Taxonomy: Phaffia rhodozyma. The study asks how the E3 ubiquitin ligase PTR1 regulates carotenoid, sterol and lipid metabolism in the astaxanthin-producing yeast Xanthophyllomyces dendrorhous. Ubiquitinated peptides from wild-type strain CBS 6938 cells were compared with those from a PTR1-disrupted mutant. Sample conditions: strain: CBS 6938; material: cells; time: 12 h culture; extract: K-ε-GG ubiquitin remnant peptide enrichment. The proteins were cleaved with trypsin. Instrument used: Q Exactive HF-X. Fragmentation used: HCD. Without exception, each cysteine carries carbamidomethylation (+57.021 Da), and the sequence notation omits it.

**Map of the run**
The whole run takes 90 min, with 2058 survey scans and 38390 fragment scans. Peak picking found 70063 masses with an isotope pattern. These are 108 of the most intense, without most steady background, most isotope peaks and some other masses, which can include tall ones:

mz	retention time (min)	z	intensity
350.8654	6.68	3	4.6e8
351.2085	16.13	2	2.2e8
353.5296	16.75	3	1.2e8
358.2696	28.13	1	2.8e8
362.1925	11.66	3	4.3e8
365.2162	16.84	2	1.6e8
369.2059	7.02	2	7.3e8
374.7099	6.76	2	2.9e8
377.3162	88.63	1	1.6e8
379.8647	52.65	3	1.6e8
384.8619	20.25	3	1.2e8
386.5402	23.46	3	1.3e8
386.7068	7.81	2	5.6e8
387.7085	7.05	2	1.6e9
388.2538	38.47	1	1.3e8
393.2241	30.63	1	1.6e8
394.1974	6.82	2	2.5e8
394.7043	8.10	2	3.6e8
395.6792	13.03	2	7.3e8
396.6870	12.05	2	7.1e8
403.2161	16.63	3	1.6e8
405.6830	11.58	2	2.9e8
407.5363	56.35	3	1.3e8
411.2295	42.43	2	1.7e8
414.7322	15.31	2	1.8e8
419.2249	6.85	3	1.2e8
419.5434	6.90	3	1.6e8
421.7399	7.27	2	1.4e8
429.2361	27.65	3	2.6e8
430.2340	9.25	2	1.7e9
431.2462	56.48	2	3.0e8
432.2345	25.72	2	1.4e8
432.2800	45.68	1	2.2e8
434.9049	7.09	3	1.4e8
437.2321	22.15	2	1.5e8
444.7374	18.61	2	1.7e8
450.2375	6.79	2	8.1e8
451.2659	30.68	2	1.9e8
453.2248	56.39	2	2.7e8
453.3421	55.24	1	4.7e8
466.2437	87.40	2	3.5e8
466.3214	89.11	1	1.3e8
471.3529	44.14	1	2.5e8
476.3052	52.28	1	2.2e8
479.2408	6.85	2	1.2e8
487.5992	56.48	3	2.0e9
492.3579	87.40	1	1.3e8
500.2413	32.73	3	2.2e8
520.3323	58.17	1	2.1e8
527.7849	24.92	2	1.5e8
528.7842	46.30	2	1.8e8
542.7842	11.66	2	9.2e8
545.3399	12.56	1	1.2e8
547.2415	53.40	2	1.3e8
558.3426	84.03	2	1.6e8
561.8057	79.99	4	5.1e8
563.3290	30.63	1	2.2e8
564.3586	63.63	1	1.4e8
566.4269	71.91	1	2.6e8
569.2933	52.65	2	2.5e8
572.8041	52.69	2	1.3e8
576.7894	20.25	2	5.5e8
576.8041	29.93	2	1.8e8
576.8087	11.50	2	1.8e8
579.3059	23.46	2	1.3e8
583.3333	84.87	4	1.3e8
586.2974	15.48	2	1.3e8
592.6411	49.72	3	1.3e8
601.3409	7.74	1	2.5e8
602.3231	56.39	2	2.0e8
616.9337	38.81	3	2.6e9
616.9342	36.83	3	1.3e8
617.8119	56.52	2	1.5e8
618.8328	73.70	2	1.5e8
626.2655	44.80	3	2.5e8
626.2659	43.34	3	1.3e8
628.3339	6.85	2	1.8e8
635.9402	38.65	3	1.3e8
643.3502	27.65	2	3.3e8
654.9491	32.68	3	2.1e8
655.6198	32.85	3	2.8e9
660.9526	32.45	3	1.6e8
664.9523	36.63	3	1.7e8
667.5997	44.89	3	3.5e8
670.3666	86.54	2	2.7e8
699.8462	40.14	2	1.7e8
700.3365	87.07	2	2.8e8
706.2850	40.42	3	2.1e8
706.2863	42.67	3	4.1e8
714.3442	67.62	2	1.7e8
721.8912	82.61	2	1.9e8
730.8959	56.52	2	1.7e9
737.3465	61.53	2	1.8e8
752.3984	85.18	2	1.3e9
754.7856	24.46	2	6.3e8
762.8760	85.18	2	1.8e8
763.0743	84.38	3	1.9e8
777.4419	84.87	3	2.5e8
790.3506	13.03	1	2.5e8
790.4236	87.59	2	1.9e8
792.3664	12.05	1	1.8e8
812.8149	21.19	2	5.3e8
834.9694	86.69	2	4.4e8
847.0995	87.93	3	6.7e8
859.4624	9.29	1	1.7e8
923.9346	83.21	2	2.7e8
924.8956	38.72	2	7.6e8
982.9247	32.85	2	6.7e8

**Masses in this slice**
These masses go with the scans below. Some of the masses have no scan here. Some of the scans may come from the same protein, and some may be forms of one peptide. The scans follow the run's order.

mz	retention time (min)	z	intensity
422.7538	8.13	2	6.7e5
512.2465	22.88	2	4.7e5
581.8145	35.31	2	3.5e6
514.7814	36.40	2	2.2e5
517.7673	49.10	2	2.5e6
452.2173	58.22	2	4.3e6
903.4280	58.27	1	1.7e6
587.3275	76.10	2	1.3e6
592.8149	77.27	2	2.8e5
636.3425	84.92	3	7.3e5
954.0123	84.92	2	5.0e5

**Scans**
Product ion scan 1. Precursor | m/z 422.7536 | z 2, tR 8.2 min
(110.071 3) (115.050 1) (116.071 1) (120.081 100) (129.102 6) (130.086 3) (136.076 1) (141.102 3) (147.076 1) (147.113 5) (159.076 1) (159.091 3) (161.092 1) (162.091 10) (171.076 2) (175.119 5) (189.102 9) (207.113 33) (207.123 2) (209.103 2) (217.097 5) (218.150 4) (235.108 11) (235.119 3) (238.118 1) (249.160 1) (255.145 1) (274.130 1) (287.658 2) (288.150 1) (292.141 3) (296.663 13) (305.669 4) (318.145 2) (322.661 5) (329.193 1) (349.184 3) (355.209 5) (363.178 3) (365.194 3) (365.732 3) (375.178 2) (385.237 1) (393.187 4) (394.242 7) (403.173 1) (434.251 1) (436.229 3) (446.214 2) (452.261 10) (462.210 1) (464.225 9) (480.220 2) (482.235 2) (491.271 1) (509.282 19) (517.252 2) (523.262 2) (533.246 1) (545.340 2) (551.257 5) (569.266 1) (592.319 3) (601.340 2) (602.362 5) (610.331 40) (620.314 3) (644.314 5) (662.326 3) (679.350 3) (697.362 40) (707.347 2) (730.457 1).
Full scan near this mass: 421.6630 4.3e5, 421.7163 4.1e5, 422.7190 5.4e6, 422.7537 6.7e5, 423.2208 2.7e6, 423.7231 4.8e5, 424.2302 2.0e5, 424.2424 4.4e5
Putative peptide: K(+114.04)GSALVR
P(correct): 0.90
From: Pre-mRNA-splicing factor ATP-dependent RNA helicase PRP16 (A0A0F7SL14, Phaffia rhodozyma)
Explained peaks: 175.119 (y1), 545.340 (y5), 602.362 (y6)
Likely co-fragmented peptide: FSTGPHAK/2 at m/z 422.72, with 147.113 (y1), 218.150 (y2), 235.108 (b2), 355.209 (y3), 452.261 (y4), 509.282 (y5), 610.331 (y6), 697.362 (y7)

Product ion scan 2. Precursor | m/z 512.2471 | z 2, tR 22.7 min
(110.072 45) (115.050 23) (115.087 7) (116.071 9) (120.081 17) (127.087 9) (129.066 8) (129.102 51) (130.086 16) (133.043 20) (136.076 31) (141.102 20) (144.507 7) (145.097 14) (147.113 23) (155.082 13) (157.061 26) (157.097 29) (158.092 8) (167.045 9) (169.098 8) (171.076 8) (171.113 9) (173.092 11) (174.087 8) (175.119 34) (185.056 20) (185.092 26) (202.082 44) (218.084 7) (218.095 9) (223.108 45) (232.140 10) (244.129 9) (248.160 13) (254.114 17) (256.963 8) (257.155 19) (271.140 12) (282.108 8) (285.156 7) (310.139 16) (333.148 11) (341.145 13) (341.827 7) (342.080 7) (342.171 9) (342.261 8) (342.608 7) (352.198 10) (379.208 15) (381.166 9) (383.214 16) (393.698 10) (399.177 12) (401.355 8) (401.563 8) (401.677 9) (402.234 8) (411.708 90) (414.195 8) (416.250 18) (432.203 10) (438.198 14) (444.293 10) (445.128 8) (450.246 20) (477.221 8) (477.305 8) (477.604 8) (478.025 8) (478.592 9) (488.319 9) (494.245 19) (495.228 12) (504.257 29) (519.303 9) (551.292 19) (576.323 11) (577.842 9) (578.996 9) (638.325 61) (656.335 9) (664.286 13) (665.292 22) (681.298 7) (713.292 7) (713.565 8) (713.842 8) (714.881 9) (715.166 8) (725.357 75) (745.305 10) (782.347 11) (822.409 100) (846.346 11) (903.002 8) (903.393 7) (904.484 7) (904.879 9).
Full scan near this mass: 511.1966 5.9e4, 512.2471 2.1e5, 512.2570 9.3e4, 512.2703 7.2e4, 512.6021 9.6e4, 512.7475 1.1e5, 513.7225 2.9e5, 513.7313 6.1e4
Putative peptide: SNPSSTAFGR
P(correct): 0.99
From: Pre-mRNA-splicing factor ATP-dependent RNA helicase PRP16 (A0A0F7SL14, Phaffia rhodozyma)
Explained peaks: 120.081 (imm. F), 158.092 (y1-17), 174.087 (a2), 175.119 (y1), 185.056 (b2-17), 202.082 (b2), 232.140 (y2), 271.140 (a3), 282.108 (b3-17), 379.208 (y3), 411.708 (y8^2), 450.246 (y4), 551.292 (y5), 638.325 (y6), 725.357 (y7), 822.409 (y8)

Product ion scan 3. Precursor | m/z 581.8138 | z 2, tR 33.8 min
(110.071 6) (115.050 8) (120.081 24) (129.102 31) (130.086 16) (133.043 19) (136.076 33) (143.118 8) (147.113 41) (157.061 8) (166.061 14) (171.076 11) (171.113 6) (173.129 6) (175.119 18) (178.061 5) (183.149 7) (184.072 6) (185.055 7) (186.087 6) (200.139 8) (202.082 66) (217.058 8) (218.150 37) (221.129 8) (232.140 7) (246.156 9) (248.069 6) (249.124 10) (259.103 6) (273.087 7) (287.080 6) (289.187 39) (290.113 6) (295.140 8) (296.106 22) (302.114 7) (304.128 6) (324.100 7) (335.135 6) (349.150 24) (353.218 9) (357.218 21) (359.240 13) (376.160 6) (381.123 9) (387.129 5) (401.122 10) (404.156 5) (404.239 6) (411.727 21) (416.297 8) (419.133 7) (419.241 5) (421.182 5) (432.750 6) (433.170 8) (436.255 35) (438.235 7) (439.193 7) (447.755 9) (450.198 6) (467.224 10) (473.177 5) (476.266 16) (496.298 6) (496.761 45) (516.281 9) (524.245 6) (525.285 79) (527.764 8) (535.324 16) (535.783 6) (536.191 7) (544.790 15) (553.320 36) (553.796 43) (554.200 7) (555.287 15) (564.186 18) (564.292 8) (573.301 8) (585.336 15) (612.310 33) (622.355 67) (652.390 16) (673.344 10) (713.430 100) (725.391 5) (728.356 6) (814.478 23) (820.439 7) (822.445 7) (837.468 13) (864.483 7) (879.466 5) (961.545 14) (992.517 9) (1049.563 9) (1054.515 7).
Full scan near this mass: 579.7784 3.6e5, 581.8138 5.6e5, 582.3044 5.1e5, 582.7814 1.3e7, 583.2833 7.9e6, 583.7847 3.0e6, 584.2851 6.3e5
Putative peptide: SNFTPAELRK
P(correct): 0.99
From: Importin subunit alpha (A0A0F7SWD6, Phaffia rhodozyma)
Explained peaks: 120.081 (imm. F), 129.102 (y1-18), 130.086 (y1-17), 147.113 (y1), 184.072 (b2-18), 185.055 (b2-17), 202.082 (b2), 349.150 (b3), 357.218 (y6^2), 416.297 (y3), 433.170 (b4-17), 450.198 (b4), 573.301 (parent-17^2), 713.430 (y6), 814.478 (y7), 961.545 (y8)

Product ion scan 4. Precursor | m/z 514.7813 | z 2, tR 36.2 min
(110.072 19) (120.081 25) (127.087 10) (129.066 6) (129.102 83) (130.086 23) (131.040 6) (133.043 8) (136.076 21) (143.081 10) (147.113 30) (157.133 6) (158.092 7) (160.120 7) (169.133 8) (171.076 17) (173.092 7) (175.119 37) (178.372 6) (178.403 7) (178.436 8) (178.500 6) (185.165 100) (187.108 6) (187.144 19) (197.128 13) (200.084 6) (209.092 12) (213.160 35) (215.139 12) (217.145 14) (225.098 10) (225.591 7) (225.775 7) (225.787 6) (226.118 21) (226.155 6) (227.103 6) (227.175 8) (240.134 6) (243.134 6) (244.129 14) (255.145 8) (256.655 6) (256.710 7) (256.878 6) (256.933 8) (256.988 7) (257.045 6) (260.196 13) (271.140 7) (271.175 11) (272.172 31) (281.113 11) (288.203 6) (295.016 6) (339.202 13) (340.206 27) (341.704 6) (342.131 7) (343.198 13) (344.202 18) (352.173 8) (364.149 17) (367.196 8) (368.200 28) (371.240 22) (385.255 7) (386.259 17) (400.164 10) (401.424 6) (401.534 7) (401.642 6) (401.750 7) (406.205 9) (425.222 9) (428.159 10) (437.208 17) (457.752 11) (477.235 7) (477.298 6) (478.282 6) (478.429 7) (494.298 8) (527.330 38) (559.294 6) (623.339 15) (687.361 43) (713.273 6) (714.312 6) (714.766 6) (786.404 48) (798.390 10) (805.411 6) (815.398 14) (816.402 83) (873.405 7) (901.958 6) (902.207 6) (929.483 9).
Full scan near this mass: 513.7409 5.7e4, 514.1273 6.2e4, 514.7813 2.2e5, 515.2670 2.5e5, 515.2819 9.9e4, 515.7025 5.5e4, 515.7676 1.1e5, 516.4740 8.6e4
Putative peptide: VIECGVVPR
P(correct): 0.99
From: Importin subunit alpha (A0A0F7SWD6, Phaffia rhodozyma)
Explained peaks: 133.043 (imm. C(cam)), 158.092 (y1-17), 175.119 (y1), 185.165 (a2), 213.160 (b2), 255.145 (y2-17), 272.172 (y2), 371.240 (y3), 527.330 (y5), 687.361 (y6), 798.390 (y7-18), 816.402 (y7), 929.483 (y8)

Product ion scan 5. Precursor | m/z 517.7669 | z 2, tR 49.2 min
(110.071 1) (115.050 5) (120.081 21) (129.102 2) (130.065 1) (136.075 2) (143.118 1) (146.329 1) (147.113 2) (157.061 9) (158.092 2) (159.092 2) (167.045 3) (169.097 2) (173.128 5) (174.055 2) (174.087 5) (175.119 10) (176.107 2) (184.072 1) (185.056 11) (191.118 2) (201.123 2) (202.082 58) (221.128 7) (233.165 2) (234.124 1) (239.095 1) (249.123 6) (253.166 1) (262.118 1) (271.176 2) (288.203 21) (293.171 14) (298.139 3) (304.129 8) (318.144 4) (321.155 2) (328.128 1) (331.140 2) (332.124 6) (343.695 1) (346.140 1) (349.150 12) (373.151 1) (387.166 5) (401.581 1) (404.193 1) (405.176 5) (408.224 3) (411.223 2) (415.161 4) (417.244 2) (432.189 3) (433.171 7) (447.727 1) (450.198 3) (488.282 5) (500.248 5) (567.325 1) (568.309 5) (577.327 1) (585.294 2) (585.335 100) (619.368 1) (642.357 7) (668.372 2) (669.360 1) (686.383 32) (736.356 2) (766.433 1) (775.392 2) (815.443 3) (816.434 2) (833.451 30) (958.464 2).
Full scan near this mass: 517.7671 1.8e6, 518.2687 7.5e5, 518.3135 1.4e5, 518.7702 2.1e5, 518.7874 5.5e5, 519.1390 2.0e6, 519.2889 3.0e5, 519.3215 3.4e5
Compared with scan 3, this peptide measures about 128.09 Da lighter. The peaks in common include scan 3's b2, b3 and b4. Shifted by that mass, divided by the ion's charge: that scan's y3 to 288.203 (y2 here), y6 to 585.335 (y5 here), y6^2 to 293.171 (y5^2 here), y7 to 686.383 (y6 here), y8 to 833.451 (y7 here).
Putative peptide: SNFTPAELR
P(correct): 0.99
From: Importin subunit alpha (A0A0F7SWD6, Phaffia rhodozyma)
Explained peaks: 120.081 (imm. F), 158.092 (y1-17), 169.097 (int. PA), 174.087 (a2), 175.119 (y1), 184.072 (b2-18), 185.056 (b2-17), 202.082 (b2), 221.128 (int. FT-28), 234.124 (int. NF-28), 249.123 (int. FT), 262.118 (int. NF), 271.176 (y2-17), 288.203 (y2), 293.171 (y5^2), 298.139 (int. PAE), 321.155 (a3), 331.140 (b3-18), 332.124 (b3-17), 343.695 (y6^2), 349.150 (b3), 408.224 (y7-18^2), 411.223 (int. PAEL), 417.244 (y3), 432.189 (b4-18), 433.171 (b4-17), 450.198 (b4), 488.282 (y4), 567.325 (y5-18), 568.309 (y5-17), 585.335 (y5), 668.372 (y6-18), 669.360 (y6-17), 686.383 (y6), 815.443 (y7-18), 833.451 (y7)

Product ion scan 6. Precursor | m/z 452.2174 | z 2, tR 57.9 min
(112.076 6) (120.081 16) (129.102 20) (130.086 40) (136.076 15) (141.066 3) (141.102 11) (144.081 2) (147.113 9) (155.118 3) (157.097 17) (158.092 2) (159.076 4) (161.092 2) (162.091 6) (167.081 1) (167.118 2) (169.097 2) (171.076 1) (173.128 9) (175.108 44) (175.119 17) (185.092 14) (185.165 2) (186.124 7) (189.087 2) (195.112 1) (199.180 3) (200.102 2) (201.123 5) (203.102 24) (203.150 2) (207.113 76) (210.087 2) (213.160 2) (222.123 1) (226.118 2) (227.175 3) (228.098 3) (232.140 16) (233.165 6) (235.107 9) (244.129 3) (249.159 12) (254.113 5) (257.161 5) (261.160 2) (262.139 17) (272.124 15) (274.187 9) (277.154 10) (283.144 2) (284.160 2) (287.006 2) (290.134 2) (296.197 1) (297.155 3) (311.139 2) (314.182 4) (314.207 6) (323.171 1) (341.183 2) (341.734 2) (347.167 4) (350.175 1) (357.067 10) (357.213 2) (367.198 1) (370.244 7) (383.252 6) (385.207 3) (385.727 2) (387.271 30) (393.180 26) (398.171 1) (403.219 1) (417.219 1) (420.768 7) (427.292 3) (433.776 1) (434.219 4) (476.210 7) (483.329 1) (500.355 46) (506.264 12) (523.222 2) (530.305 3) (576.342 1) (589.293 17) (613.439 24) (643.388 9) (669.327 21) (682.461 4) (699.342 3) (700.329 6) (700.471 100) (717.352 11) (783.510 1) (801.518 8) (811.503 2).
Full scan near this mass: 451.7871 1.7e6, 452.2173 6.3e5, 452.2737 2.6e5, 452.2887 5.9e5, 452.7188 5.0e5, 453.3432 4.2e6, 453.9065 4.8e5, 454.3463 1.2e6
Putative peptide: SFYIMDK
P(correct): 0.99
From: Importin subunit alpha (A0A0F7SWD6, Phaffia rhodozyma)
Explained peaks: 120.081 (imm. F), 129.102 (y1-18), 130.086 (y1-17), 136.076 (imm. Y), 147.113 (y1), 207.113 (a2), 235.107 (b2), 244.129 (y2-18), 262.139 (y2), 393.180 (y3), 398.171 (b3), 506.264 (y4), 523.222 (int. YIMD), 669.327 (y5)
Likely co-fragmented peptide: TTSLILVR/2 at m/z 451.79, with 175.119 (y1), 203.102 (b2), 274.187 (y2), 290.134 (b3), 387.271 (y3), 403.219 (b4), 500.355 (y4), 613.439 (y5), 700.471 (y6), 801.518 (y7)

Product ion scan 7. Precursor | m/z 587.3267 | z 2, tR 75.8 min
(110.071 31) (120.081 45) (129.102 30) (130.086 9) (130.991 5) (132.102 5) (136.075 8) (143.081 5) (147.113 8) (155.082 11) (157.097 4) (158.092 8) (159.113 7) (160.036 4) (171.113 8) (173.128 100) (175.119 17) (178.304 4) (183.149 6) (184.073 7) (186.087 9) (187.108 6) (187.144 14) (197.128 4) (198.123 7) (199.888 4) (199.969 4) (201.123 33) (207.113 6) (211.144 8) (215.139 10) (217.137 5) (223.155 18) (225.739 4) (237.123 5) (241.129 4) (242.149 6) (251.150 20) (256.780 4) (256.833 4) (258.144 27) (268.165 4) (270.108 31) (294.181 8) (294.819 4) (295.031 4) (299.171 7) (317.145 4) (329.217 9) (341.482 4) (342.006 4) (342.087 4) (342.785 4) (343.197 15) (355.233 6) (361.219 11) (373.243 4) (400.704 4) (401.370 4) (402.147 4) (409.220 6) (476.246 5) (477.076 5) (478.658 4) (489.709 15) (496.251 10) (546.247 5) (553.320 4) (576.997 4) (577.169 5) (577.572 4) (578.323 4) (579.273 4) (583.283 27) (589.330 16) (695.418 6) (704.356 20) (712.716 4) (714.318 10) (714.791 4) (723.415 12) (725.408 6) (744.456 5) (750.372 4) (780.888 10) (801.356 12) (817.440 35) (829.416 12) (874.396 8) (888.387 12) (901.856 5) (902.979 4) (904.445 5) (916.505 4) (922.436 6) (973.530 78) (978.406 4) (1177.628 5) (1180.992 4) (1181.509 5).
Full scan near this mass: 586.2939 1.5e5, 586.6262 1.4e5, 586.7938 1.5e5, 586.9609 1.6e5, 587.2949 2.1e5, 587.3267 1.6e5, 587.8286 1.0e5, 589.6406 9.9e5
Putative peptide: TVGVLDLDSVR
P(correct): 0.99
From: E (A0A0F7SPE3, Phaffia rhodozyma)
Explained peaks: 158.092 (y1-17), 173.128 (a2), 175.119 (y1), 201.123 (b2), 258.144 (b3), 361.219 (y3), 409.220 (y7^2), 476.246 (y4), 578.323 (parent-18^2), 589.330 (y5), 704.356 (y6), 817.440 (y7), 916.505 (y8), 973.530 (y9)
Likely co-fragmented peptide: TPTRPGLFSSMSSFSR/3 at m/z 586.63, with 496.251 (y4), 583.283 (y5), 714.318 (y6), 723.415 (b7), 801.356 (y7), 888.387 (y8)

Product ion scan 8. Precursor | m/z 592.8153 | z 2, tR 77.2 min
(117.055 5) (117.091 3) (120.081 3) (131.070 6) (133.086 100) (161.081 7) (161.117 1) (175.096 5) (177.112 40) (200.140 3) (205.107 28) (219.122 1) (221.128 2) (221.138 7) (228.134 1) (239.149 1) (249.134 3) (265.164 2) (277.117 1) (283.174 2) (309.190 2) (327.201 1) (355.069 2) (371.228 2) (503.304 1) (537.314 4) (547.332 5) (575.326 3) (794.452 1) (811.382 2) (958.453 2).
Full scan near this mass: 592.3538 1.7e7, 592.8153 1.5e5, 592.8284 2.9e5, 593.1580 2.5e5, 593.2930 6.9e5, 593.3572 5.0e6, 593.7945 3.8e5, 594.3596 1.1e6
Putative peptide: no peptide assigned

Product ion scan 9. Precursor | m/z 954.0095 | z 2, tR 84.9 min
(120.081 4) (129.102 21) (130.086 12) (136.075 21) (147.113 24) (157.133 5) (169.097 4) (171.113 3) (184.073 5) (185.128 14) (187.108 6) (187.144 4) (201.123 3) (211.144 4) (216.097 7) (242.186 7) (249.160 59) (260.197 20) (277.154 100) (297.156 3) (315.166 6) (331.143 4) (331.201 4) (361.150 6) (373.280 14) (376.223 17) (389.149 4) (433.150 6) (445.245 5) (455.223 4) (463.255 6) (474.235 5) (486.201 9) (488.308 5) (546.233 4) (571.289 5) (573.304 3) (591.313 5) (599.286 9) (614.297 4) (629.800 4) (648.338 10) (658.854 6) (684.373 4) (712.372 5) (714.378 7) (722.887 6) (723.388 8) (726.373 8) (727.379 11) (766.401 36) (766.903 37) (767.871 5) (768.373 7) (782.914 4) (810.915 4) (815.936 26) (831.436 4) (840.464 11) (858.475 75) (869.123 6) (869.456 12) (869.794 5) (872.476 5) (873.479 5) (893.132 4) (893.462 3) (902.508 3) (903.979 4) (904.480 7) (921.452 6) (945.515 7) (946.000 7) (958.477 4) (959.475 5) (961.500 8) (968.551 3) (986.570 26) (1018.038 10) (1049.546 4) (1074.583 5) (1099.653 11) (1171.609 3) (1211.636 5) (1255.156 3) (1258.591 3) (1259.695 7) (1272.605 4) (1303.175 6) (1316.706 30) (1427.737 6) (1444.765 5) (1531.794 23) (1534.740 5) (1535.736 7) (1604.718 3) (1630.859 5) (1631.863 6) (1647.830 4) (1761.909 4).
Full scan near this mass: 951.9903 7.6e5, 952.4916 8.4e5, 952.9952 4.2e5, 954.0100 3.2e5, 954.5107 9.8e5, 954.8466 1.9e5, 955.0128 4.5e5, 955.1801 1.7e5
Putative peptide: YLVSQGCIKPLCDLLK
P(correct): 0.99
From: Importin subunit alpha (A0A0F7SWD6, Phaffia rhodozyma)
Explained peaks: 129.102 (y1-18), 130.086 (y1-17), 136.075 (imm. Y), 147.113 (y1), 169.097 (int. VS-18), 187.108 (int. VS), 211.144 (int. PL), 216.097 (int. SQ), 242.186 (y2-18), 249.160 (a2), 260.197 (y2), 277.154 (b2), 297.156 (int. VSQ-18), 315.166 (int. VSQ), 331.143 (int. GCI), 373.280 (y3), 376.223 (b3), 389.149 (int. LCD), 433.150 (int. SQGC), 445.245 (b4-18), 463.255 (b4), 486.201 (int. PLCD), 488.308 (y4), 573.304 (b5-18), 591.313 (b5), 599.286 (int. PLCDL), 648.338 (b6), 658.854 (y11^2), 712.372 (int. PLCDLL), 714.378 (y12-17^2), 722.887 (y12^2), 723.388 (y12^2 iso1), 766.401 (y13^2), 766.903 (y13^2 iso1), 767.871 (b13^2), 768.373 (b13^2 iso1), 815.936 (y14^2), 840.464 (y7-18), 858.475 (y7), 872.476 (y15^2), 921.452 (b8), 968.551 (y8-18), 986.570 (y8), 1049.546 (b9), 1099.653 (y9), 1316.706 (y11), 1427.737 (y12-17), 1444.765 (y12), 1531.794 (y13), 1534.740 (b13), 1535.736 (b13 iso1), 1630.859 (y14), 1631.863 (y14 iso1), 1647.830 (b14)

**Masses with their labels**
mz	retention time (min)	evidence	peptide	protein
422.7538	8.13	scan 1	K(+114.04)GSALVR	Pre-mRNA-splicing factor ATP-dependent RNA helicase PRP16 (A0A0F7SL14)
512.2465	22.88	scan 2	SNPSSTAFGR	Pre-mRNA-splicing factor ATP-dependent RNA helicase PRP16 (A0A0F7SL14)
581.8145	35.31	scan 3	SNFTPAELRK	Importin subunit alpha (A0A0F7SWD6)
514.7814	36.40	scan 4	VIECGVVPR	Importin subunit alpha (A0A0F7SWD6)
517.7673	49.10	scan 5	SNFTPAELR	Importin subunit alpha (A0A0F7SWD6)
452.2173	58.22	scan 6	SFYIMDK	Importin subunit alpha (A0A0F7SWD6)
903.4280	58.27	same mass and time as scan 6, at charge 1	SFYIMDK	Importin subunit alpha (A0A0F7SWD6)
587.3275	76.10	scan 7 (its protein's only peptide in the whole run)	TVGVLDLDSVR	E (A0A0F7SPE3) (rests on one peptide)
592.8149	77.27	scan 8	no label	-
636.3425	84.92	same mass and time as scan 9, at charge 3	YLVSQGCIKPLCDLLK	Importin subunit alpha (A0A0F7SWD6)
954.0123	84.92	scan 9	YLVSQGCIKPLCDLLK	Importin subunit alpha (A0A0F7SWD6)

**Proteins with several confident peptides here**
- Scans 1 and 2: 2 peptides of Pre-mRNA-splicing factor ATP-dependent RNA helicase PRP16 (A0A0F7SL14, Phaffia rhodozyma). These scans cover residues 43-52 and 496-502 of its 1299 residues.
- Scans 3, 4, 5, 6 and 9: 5 peptides of Importin subunit alpha (A0A0F7SWD6, Phaffia rhodozyma). These scans cover residues 18-27, 111-119, 408-423 and 487-493 of its 534 residues.